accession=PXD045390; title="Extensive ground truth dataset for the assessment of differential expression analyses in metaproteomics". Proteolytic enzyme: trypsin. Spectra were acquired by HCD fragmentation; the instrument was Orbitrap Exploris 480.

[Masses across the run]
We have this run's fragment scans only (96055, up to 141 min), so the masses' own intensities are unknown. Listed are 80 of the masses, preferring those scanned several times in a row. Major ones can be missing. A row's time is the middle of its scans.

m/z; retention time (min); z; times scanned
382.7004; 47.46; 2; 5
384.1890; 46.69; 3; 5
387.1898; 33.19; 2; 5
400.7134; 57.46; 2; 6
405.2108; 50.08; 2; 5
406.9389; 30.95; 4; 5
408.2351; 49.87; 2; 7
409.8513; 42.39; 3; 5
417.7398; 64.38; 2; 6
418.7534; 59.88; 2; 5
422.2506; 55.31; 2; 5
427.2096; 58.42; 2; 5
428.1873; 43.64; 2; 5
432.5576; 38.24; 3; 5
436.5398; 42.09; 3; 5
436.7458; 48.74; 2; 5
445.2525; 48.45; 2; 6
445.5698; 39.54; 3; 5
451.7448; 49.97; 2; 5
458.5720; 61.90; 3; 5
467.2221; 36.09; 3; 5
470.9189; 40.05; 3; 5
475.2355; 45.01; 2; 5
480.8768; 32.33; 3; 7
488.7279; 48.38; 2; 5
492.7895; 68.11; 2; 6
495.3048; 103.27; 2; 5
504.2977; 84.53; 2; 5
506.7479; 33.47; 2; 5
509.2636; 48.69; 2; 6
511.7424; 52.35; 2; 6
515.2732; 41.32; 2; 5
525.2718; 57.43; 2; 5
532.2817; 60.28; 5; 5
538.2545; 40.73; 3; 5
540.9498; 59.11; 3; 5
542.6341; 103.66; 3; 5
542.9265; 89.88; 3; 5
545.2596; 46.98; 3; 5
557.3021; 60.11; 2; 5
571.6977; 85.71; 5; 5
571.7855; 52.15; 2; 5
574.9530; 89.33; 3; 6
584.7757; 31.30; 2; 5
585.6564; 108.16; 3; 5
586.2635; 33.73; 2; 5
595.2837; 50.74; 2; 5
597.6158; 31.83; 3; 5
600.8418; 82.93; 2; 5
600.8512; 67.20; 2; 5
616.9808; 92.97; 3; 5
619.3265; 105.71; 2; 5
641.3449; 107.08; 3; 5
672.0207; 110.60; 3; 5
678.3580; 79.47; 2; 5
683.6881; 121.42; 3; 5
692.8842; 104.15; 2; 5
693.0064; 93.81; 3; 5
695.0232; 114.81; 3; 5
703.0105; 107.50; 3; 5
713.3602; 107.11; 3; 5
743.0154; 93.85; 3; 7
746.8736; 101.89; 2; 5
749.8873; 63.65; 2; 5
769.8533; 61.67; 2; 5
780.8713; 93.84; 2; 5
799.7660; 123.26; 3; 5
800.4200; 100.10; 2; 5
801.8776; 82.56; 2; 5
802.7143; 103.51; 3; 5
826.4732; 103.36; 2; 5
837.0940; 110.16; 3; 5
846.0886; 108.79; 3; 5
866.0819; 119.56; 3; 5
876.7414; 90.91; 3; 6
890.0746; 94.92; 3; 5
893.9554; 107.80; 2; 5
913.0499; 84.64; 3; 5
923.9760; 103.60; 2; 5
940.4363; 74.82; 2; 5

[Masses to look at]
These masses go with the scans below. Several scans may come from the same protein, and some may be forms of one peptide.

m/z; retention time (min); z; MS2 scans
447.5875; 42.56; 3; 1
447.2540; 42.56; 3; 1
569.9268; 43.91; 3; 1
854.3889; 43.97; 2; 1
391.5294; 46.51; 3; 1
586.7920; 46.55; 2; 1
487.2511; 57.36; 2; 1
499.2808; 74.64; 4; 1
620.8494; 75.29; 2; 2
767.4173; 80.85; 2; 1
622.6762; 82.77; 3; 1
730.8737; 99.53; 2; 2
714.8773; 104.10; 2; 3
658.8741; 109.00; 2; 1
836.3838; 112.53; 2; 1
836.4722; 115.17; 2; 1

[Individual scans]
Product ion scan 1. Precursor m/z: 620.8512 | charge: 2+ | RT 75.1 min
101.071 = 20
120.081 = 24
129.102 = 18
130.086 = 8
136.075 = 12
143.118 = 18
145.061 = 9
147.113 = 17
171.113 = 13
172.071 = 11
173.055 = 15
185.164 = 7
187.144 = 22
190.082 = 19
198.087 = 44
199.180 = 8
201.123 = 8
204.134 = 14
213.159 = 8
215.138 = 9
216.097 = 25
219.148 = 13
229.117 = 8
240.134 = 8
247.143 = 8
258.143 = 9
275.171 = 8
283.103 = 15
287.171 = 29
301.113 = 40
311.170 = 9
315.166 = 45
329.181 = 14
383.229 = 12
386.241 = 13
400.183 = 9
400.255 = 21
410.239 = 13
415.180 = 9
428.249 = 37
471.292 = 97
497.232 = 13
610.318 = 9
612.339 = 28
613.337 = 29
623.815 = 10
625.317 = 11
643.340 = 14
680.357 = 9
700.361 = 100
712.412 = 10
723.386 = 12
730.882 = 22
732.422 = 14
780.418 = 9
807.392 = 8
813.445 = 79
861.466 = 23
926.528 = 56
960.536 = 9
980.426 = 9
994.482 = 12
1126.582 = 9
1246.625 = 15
Match: GSAVLIGGDPGIGK 99%
From: DNA repair protein RadA (radA, Q1MJ17, Rhizobium johnstonii)
Fragment matches: 147.113 y1, 204.134 y2, 471.292 y5, 643.340 y7, 700.361 y8, 813.445 y9, 926.528 y10, 145.061 b2, 216.097 b3, 315.166 b4, 428.249 b5, 129.102 y1-H2O, 130.086 y1-NH3, 198.087 b3-H2O, 410.239 b5-H2O, 287.171 a4, 400.255 a5, 612.339 p-NH3++, 143.118 internal AV-CO, 171.113 internal AV, 173.055 internal GD, 185.164 internal VL-CO, 213.159 internal VL, 240.134 internal SAV-H2O, 258.143 internal SAV

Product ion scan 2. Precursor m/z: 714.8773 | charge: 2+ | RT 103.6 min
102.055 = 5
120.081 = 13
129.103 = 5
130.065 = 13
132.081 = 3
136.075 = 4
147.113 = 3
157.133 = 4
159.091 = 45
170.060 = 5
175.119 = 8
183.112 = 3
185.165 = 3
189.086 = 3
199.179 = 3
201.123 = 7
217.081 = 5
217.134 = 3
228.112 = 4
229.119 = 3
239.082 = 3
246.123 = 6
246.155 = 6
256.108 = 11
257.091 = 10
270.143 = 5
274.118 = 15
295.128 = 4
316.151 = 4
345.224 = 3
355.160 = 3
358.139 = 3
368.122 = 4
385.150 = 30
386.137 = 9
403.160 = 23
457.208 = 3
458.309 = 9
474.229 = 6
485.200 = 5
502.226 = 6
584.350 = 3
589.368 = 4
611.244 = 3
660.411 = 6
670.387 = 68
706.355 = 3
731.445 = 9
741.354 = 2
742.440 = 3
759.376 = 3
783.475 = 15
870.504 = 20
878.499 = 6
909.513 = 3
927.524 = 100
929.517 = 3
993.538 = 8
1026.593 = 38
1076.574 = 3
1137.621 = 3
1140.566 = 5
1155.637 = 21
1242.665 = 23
Match: WSEVGSLPDLVAR 99%
From: DNA repair protein RadA (radA, Q1MJ17, Rhizobium johnstonii)
Fragment matches: 175.119 y1, 246.155 y2, 345.224 y3, 458.309 y4, 670.387 y6, 783.475 y7, 870.504 y8, 927.524 y9, 1026.593 y10, 1155.637 y11, 1242.665 y12, 274.118 b2, 403.160 b3, 502.226 b4, 909.513 y9-H2O, 1137.621 y11-H2O, 256.108 b2-H2O, 385.150 b3-H2O, 741.354 b7-H2O, 246.123 a2, 183.112 internal SL-H2O, 201.123 internal SL, 217.081 internal SE, 229.119 internal EV, 316.151 internal SEV, 102.055 E immonium, 159.091 W immonium
Likely interfering peptide: STVM(ox)DFAASTLLR, 2+, precursor 714.36. Ions: 189.086 b2, 589.368 y5, 731.445 y7, 993.538 y9, 1140.566 y10

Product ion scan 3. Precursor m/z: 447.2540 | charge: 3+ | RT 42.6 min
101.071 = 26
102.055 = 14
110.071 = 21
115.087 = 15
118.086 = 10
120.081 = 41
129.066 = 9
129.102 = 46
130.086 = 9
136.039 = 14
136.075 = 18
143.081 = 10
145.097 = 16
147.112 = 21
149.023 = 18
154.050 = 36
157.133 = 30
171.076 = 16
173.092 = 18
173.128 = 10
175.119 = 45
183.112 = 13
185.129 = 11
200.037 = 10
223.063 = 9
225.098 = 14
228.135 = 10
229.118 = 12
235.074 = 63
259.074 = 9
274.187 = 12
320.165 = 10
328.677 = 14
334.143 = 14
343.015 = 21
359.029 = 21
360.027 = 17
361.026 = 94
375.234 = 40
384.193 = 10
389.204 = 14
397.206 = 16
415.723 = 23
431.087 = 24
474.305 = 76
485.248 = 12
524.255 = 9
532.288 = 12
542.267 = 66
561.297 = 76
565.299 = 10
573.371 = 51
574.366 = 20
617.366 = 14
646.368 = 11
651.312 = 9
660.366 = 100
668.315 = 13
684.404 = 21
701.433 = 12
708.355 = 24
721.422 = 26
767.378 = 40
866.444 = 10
Match: ARQEGPQVVTVR 99%
From: Antitoxin (pRL90096, Q1M8R1, Rhizobium johnstonii)
Fragment matches: 175.119 y1, 274.187 y2, 375.234 y3, 474.305 y4, 573.371 y5, 701.433 y6, 485.248 b4, 542.267 b5, 320.165 b6++, 767.378 b7, 384.193 b7++, 866.444 b8, 684.404 y6-NH3, 524.255 b5-H2O, 101.071 Q immonium, 102.055 E immonium

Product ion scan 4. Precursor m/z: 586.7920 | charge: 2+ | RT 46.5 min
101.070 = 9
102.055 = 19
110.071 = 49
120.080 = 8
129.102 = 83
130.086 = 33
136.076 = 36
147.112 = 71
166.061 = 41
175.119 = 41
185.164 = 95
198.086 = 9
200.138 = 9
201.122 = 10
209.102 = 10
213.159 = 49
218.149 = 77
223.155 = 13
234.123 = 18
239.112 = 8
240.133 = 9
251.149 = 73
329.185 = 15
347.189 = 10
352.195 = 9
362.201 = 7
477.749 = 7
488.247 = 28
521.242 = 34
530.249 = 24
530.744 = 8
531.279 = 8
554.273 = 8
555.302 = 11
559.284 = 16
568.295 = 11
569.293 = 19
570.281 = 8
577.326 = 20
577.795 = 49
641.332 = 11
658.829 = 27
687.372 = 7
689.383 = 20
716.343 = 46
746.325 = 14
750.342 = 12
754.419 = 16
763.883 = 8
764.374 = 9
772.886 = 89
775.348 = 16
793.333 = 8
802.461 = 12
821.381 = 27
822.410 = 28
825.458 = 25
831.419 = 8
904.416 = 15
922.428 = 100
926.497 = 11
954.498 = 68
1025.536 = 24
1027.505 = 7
Match: IHTAMSELDR 99%
From: DNA repair protein RadA (radA, Q1MJ17, Rhizobium johnstonii)
Fragment matches: 175.119 y1, 750.342 y6, 821.381 y7, 922.428 y8, 530.249 y9++, 251.149 b2, 352.195 b3, 554.273 b5, 904.416 y8-H2O, 521.242 y9-H2O++, 223.155 a2, 102.055 E immonium, 110.071 H immonium

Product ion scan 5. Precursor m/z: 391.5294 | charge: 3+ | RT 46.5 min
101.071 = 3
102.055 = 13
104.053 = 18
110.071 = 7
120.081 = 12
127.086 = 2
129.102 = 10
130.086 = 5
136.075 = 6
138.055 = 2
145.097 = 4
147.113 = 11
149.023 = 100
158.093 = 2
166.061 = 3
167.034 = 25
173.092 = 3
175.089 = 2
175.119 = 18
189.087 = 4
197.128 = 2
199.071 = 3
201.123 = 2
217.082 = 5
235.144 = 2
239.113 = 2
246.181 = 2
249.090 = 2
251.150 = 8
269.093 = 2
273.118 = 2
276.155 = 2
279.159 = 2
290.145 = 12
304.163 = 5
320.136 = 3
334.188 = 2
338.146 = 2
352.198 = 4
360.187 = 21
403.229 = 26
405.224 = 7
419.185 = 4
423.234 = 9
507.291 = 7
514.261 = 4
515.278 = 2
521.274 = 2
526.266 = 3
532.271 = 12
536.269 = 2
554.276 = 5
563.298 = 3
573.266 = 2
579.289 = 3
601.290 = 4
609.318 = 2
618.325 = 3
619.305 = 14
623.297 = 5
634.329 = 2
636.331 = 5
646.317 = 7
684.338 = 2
The same neutral mass as scan 4, at another charge and at about the same time. Recurring here: scan 4's b2, b3, b5 and y1.
Match: IHTAMSELDR 99%
From: DNA repair protein RadA (radA, Q1MJ17, Rhizobium johnstonii)
Fragment matches: 175.119 y1, 290.145 y2, 403.229 y3, 532.271 y4, 619.305 y5, 251.150 b2, 352.198 b3, 423.234 b4, 554.276 b5, 158.093 y1-NH3, 273.118 y2-NH3, 514.261 y4-H2O, 601.290 y5-H2O, 334.188 b3-H2O, 405.224 b4-H2O, 536.269 b5-H2O, 623.297 b6-H2O, 102.055 E immonium, 104.053 M immonium, 110.071 H immonium

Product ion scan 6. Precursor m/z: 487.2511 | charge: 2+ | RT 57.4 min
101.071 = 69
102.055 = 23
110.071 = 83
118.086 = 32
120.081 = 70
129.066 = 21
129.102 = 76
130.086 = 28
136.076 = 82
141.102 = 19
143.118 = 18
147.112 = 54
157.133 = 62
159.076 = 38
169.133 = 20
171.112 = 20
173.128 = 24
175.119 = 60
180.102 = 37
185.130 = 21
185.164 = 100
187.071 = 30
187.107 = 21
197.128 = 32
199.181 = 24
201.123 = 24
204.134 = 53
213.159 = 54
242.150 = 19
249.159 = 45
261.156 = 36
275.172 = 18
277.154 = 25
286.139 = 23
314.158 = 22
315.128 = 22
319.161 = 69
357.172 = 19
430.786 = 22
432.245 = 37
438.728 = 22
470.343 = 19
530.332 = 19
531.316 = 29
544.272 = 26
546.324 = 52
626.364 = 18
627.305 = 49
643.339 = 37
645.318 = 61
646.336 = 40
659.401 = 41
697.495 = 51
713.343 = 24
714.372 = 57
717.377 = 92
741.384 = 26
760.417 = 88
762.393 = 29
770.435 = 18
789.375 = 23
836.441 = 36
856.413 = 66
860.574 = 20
Match: GALRVEDDV 70%; or another sequence or form 30%
From: DNA repair protein RadA (radA, Q1MJ17, Rhizobium johnstonii), if the peptide is right
Fragment matches: 118.086 y1, 129.066 b2, 242.150 b3, 249.159 b5++, 626.364 b6, 741.384 b7, 856.413 b8, 101.071 a2, 102.055 E immonium

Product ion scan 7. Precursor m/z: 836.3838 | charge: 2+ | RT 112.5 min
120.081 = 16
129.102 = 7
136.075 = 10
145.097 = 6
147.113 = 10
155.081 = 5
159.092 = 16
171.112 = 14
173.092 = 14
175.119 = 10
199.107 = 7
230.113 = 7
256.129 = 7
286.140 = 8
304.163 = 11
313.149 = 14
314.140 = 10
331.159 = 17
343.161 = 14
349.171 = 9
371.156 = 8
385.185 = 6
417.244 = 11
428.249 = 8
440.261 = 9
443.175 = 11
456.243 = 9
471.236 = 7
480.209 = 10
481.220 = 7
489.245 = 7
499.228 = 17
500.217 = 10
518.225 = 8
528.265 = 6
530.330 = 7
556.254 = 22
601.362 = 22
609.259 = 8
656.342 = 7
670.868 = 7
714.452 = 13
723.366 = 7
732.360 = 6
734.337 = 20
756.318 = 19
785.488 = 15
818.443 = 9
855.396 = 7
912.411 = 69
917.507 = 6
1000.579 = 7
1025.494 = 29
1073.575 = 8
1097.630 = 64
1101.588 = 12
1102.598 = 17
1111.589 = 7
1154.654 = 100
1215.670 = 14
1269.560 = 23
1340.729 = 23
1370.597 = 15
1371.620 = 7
Match: FGPTDEIGVFEMSDK 99%
From: DNA repair protein RadA (radA, Q1MJ17, Rhizobium johnstonii)
Fragment matches: 147.113 y1, 349.171 y3, 480.209 y4, 609.259 y5, 756.318 y6, 855.396 y7, 912.411 y8, 1025.494 y9, 1269.560 y11, 1370.597 y12, 734.337 y13++, 518.225 b5, 129.102 y1-H2O, 331.159 y3-H2O, 385.185 b4-H2O, 500.217 b5-H2O, 256.129 internal GPT, 304.163 internal GVF, 371.156 internal GPTD, 443.175 internal PTDE, 120.081 F immonium

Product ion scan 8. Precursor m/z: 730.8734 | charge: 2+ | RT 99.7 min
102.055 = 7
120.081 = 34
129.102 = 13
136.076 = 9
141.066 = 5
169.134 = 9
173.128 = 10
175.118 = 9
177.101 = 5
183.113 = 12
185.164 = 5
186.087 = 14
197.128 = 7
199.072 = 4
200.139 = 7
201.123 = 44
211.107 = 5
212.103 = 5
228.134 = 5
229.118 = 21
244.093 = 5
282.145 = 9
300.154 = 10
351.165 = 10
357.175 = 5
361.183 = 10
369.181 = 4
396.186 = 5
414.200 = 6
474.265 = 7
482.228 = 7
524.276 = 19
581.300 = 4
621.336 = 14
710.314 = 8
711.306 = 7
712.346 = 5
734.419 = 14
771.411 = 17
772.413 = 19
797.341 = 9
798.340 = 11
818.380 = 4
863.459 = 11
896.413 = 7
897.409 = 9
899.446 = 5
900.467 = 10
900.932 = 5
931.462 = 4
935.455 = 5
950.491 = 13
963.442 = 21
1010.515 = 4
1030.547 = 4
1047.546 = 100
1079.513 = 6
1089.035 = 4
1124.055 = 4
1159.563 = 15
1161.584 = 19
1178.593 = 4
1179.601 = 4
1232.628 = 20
Match: EVANPSELFLGER 99%
From: DNA repair protein RadA (radA, Q1MJ17, Rhizobium johnstonii)
Fragment matches: 175.118 y1, 361.183 y3, 474.265 y4, 621.336 y5, 734.419 y6, 863.459 y7, 950.491 y8, 1047.546 y9, 524.276 y9++, 1161.584 y10, 581.300 y10++, 1232.628 y11, 229.118 b2, 300.154 b3, 414.200 b4, 211.107 b2-H2O, 282.145 b3-H2O, 396.186 b4-H2O, 102.055 a1, 201.123 a2, 186.087 internal AN, 212.103 internal NP, 120.081 F immonium

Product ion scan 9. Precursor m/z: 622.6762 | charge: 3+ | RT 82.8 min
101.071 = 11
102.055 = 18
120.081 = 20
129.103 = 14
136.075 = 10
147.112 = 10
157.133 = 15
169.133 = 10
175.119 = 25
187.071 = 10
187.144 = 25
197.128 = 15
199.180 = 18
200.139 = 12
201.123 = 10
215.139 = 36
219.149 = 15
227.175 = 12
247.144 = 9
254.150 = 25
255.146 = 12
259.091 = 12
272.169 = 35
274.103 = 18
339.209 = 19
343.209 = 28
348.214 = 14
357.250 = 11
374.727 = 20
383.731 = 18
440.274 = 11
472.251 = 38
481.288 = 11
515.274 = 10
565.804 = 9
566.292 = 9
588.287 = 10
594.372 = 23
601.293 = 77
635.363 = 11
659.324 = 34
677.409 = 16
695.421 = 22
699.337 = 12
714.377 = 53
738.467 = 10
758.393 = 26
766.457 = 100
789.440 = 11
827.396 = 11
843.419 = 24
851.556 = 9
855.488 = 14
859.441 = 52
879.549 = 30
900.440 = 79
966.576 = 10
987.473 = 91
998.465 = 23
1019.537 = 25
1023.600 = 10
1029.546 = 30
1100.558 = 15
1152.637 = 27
Match: GRPVALTALSGEIEEAPR 99%
From: DNA repair protein RadA (radA, Q1MJ17, Rhizobium johnstonii)
Fragment matches: 175.119 y1, 272.169 y2, 343.209 y3, 472.251 y4, 601.293 y5, 714.377 y6, 843.419 y7, 900.440 y8, 987.473 y9, 1100.558 y10, 481.288 b5, 594.372 b6, 695.421 b7, 348.214 b7++, 766.457 b8, 383.731 b8++, 879.549 b9, 440.274 b9++, 966.576 b10, 1023.600 b11, 1152.637 b12, 255.146 y2-NH3, 677.409 b7-H2O, 339.209 b7-H2O++, 374.727 b8-H2O++, 738.467 a8, 169.133 internal PV-CO, 187.071 internal GE, 187.144 internal LT-CO, 197.128 internal PV, 201.123 internal LS, 215.139 internal LT, 259.091 internal EE, 274.103 internal SGE, 102.055 E immonium

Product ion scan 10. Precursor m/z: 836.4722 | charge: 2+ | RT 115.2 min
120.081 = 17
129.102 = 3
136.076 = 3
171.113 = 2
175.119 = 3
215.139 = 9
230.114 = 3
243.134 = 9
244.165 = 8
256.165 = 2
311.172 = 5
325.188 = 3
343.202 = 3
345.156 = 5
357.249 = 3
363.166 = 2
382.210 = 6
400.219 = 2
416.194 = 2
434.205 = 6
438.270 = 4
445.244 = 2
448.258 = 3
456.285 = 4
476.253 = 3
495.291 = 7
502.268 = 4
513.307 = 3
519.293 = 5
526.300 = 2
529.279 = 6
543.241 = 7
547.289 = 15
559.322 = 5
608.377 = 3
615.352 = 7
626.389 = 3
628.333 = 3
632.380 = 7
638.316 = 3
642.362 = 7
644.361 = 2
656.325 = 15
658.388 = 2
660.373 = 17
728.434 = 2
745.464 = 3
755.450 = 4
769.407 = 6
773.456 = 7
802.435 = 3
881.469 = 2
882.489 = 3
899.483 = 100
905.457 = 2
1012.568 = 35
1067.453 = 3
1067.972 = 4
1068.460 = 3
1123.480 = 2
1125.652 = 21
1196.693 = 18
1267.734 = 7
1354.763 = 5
Match: LGFSAALLPSASAELPK 99%
From: DNA repair protein RadA (radA, Q1MJ17, Rhizobium johnstonii)
Fragment matches: 244.165 y2, 357.249 y3, 644.361 y6, 802.435 y8, 899.483 y9, 1012.568 y10, 1125.652 y11, 1196.693 y12, 1267.734 y13, 1354.763 y14, 171.113 b2, 476.253 b5, 547.289 b6, 660.373 b7, 773.456 b8, 129.102 y1-H2O, 881.469 y9-H2O, 529.279 b6-H2O, 642.362 b7-H2O, 755.450 b8-H2O, 448.258 a5, 519.293 a6, 632.380 a7, 745.464 a8, 215.139 internal EL-CO, 230.114 internal SAA, 243.134 internal EL, 256.165 internal AAL, 363.166 internal GFSA, 543.241 internal PSASAE, 120.081 F immonium

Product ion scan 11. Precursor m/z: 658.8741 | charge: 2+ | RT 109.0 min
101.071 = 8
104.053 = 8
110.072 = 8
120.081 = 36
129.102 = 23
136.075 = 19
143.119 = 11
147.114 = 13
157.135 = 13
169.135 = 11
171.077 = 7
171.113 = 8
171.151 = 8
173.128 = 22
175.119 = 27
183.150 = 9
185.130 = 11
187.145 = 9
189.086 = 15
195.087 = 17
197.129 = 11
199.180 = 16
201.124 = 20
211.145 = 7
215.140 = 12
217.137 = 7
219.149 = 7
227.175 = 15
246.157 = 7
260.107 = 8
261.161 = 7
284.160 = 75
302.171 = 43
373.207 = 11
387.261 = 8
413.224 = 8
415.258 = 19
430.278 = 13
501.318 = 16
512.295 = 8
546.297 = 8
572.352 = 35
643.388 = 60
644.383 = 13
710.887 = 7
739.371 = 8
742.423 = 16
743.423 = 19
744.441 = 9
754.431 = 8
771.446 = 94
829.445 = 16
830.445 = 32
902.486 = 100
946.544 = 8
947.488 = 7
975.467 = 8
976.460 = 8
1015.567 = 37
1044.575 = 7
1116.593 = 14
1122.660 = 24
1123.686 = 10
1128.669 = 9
Match: STLLMQAAAALAR 99%
From: DNA repair protein RadA (radA, Q1MJ17, Rhizobium johnstonii)
Fragment matches: 175.119 y1, 246.157 y2, 430.278 y4, 501.318 y5, 572.352 y6, 643.388 y7, 771.446 y8, 902.486 y9, 1015.567 y10, 1128.669 y11, 189.086 b2, 302.171 b3, 415.258 b4, 546.297 b5, 754.431 y8-NH3, 171.077 b2-H2O, 284.160 b3-H2O, 387.261 a4, 157.135 internal AL-CO, 185.130 internal AL, 187.145 internal TL-CO, 197.129 internal TL-H2O, 199.180 internal LL-CO, 215.140 internal TL, 227.175 internal LL, 260.107 internal MQ, 101.071 Q immonium, 104.053 M immonium

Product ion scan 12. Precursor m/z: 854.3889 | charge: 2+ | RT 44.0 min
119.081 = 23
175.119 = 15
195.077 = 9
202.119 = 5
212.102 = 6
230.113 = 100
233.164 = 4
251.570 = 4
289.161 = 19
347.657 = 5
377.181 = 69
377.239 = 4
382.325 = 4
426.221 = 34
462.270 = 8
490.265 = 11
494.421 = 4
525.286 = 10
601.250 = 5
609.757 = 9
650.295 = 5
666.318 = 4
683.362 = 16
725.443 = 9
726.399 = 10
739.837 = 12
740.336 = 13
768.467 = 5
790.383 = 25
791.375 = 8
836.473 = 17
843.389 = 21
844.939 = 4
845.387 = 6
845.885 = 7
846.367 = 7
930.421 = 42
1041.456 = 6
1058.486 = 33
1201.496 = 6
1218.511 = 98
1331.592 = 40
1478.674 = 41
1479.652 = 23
Match: TQFIC(cam)QSC(cam)GTVHNR 99%
From: DNA repair protein RadA (radA, Q1MJ17, Rhizobium johnstonii)
Fragment matches: 175.119 y1, 289.161 y2, 426.221 y3, 525.286 y4, 683.362 y6, 843.389 y7, 930.421 y8, 1058.486 y9, 1218.511 y10, 609.757 y10++, 1331.592 y11, 1478.674 y12, 739.837 y12++, 230.113 b2, 377.181 b3, 490.265 b4, 650.295 b5, 1041.456 y9-NH3, 1201.496 y10-NH3, 601.250 y10-NH3++, 212.102 b2-H2O, 202.119 a2, 462.270 a4, 845.387 p-H2O++, 845.885 p-NH3++, 740.336 y12++ 13C

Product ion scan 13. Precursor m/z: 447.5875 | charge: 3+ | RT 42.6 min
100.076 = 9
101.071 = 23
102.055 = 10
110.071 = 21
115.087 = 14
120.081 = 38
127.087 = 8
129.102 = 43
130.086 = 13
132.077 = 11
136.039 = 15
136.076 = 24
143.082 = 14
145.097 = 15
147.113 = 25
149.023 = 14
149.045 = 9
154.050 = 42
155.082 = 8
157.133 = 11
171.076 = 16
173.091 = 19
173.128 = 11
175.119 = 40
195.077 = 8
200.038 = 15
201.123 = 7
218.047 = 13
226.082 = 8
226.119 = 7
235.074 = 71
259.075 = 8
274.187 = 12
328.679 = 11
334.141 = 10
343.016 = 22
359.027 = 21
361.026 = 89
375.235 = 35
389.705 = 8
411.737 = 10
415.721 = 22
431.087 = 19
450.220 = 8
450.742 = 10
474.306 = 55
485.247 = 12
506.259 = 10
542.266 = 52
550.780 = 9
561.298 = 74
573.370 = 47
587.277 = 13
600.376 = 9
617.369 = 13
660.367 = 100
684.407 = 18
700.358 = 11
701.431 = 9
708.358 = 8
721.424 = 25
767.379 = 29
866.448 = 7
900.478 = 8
Match: ARQEGPQVVTVR picked at isotope +1 99%
From: Antitoxin (pRL90096, Q1M8R1, Rhizobium johnstonii)
Fragment matches: 175.119 y1, 274.187 y2, 375.235 y3, 474.306 y4, 573.370 y5, 701.431 y6, 485.247 b4, 542.266 b5, 767.379 b7, 866.448 b8, 684.407 y6-NH3, 101.071 Q immonium, 102.055 E immonium

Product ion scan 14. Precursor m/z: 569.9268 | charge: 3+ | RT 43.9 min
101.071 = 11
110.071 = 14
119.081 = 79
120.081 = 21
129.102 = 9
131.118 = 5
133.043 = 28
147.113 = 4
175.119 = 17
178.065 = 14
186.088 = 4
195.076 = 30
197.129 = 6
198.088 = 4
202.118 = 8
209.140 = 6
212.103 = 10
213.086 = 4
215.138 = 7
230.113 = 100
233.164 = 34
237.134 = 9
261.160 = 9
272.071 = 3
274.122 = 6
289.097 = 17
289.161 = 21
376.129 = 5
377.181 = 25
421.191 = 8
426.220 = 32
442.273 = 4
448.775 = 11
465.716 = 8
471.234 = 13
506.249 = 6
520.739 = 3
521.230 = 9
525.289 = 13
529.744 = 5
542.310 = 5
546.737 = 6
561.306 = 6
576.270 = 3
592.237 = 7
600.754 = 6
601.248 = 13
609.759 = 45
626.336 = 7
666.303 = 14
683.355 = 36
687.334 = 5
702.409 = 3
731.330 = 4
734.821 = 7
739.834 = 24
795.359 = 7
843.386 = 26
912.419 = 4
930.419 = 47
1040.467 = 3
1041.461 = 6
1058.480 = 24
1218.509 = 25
Same neutral mass as scan 12, in a different charge state and at about the same time. The peaks in common include that scan's y4, y6, y7, y8, y9, y10, y10++ and y12++.
Match: TQFIC(cam)QSC(cam)GTVHNR 99%
From: DNA repair protein RadA (radA, Q1MJ17, Rhizobium johnstonii)
Fragment matches: 175.119 y1, 289.161 y2, 426.220 y3, 525.289 y4, 626.336 y5, 683.355 y6, 843.386 y7, 930.419 y8, 465.716 y8++, 1058.480 y9, 529.744 y9++, 1218.509 y10, 609.759 y10++, 666.303 y11++, 739.834 y12++, 230.113 b2, 377.181 b3, 1040.467 y9-H2O, 1041.461 y9-NH3, 520.739 y9-H2O++, 521.230 y9-NH3++, 600.754 y10-H2O++, 601.248 y10-NH3++, 212.103 b2-H2O, 213.086 b2-NH3, 202.118 a2, 209.140 internal VH-CO, 233.164 internal FI-CO, 237.134 internal VH, 261.160 internal FI, 274.122 internal IC(cam), 289.097 internal C(cam)Q, 376.129 internal C(cam)QS, 421.191 internal FIC(cam), 101.071 Q immonium, 110.071 H immonium, 120.081 F immonium, 133.043 C(cam) immonium

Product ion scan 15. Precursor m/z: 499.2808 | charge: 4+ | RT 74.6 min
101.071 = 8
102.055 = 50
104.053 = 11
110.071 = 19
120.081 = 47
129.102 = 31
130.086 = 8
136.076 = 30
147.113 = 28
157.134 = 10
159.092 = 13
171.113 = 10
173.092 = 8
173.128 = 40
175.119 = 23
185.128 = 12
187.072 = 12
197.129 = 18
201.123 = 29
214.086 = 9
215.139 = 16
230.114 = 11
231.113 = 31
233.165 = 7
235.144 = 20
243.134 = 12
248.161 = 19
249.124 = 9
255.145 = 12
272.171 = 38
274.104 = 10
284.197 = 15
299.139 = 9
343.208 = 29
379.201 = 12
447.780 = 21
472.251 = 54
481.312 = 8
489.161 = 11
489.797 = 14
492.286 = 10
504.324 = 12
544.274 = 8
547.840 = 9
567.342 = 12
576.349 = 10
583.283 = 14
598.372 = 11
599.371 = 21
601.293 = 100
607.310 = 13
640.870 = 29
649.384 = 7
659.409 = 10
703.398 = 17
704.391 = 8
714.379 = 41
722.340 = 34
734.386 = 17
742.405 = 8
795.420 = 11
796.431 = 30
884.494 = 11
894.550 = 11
Compared with scan 9, this peptide measures about 128.09 Da heavier. Shared peaks include scan 9's y1, y2, y3, y4, y5 and y6. Shifted by that mass, divided by the ion's charge: that scan's b8 to 894.550 (b9 here), b8++ to 447.780 (b9++ here), b9++ to 504.324 (b10++ here).
Match: KGRPVALTALSGEIEEAPR 99%
From: DNA repair protein RadA (radA, Q1MJ17, Rhizobium johnstonii)
Fragment matches: 175.119 y1, 272.171 y2, 343.208 y3, 472.251 y4, 601.293 y5, 714.379 y6, 894.550 b9, 447.780 b9++, 504.324 b10++, 547.840 b11++, 576.349 b12++, 640.870 b13++, 255.145 y2-NH3, 583.283 y5-H2O, 567.342 b12-H2O++, 274.104 internal SGE, 284.197 internal VAL, 102.055 E immonium
Likely interfering peptide: EFDDLMTK, 2+, precursor 499.73. Ions: 147.113 y1, 248.161 y2, 379.201 y3, 492.286 y4, 607.310 y5, 722.340 y6

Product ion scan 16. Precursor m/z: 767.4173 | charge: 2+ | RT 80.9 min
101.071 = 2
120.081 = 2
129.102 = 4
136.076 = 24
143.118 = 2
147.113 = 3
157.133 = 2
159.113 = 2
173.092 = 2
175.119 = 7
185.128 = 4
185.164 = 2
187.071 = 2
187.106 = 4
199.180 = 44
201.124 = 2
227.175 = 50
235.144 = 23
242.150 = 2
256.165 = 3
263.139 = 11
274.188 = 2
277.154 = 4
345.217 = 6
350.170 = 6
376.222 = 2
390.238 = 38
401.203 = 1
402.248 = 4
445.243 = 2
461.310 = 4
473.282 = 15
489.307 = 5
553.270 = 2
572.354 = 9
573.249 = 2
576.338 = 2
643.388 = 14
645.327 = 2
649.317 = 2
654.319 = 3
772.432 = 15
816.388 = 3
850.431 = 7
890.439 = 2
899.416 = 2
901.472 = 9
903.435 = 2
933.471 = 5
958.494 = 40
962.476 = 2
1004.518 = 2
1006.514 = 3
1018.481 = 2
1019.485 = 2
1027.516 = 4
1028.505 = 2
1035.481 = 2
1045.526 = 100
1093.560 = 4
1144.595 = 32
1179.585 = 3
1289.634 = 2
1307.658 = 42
Match: IIYVSGEEAVAQVR 99%
From: DNA repair protein RadA (radA, Q1MJ17, Rhizobium johnstonii)
Fragment matches: 175.119 y1, 274.188 y2, 402.248 y3, 473.282 y4, 572.354 y5, 643.388 y6, 772.432 y7, 901.472 y8, 958.494 y9, 1045.526 y10, 1144.595 y11, 1307.658 y12, 227.175 b2, 390.238 b3, 489.307 b4, 576.338 b5, 962.476 b9, 1027.516 y10-H2O, 1028.505 y10-NH3, 645.327 y12-H2O++, 199.180 a2, 461.310 a4, 159.113 internal VS-CO, 187.071 internal GE, 187.106 internal VS, 235.144 internal YV-CO, 242.150 internal AVA, 263.139 internal YV, 277.154 internal IY, 350.170 internal YVS, 376.222 internal IYV, 101.071 Q immonium, 136.076 Y immonium

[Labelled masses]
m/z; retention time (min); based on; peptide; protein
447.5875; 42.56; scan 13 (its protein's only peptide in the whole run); ARQEGPQVVTVR picked at isotope +1; Antitoxin (Q1M8R1) (rests on one peptide)
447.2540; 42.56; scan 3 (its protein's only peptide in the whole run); ARQEGPQVVTVR; Antitoxin (Q1M8R1) (rests on one peptide)
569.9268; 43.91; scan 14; TQFIC(cam)QSC(cam)GTVHNR; radA
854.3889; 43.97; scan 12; TQFIC(cam)QSC(cam)GTVHNR; radA
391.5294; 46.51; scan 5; IHTAMSELDR; radA
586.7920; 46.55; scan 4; IHTAMSELDR; radA
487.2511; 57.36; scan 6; GALRVEDDV (uncertain); radA, if the peptide is right
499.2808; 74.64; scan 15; KGRPVALTALSGEIEEAPR; radA
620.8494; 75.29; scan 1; GSAVLIGGDPGIGK; radA
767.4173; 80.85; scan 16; IIYVSGEEAVAQVR; radA
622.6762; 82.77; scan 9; GRPVALTALSGEIEEAPR; radA
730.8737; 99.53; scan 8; EVANPSELFLGER; radA
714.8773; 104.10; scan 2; WSEVGSLPDLVAR; radA
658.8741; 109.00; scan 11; STLLMQAAAALAR; radA
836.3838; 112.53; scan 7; FGPTDEIGVFEMSDK; radA
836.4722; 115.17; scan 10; LGFSAALLPSASAELPK; radA

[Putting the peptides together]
- Scans 1, 2, 4, 5, 7, 8, 9, 10, 11, 12, 14, 15 and 16: 11 peptides of DNA repair protein RadA (radA, Q1MJ17, Rhizobium johnstonii). These scans cover residues 7-20, 53-81, 90-116, 121-134, 258-272, 276-288, 419-435 and 441-453 of its 467 residues. Scan 6 may belong here too.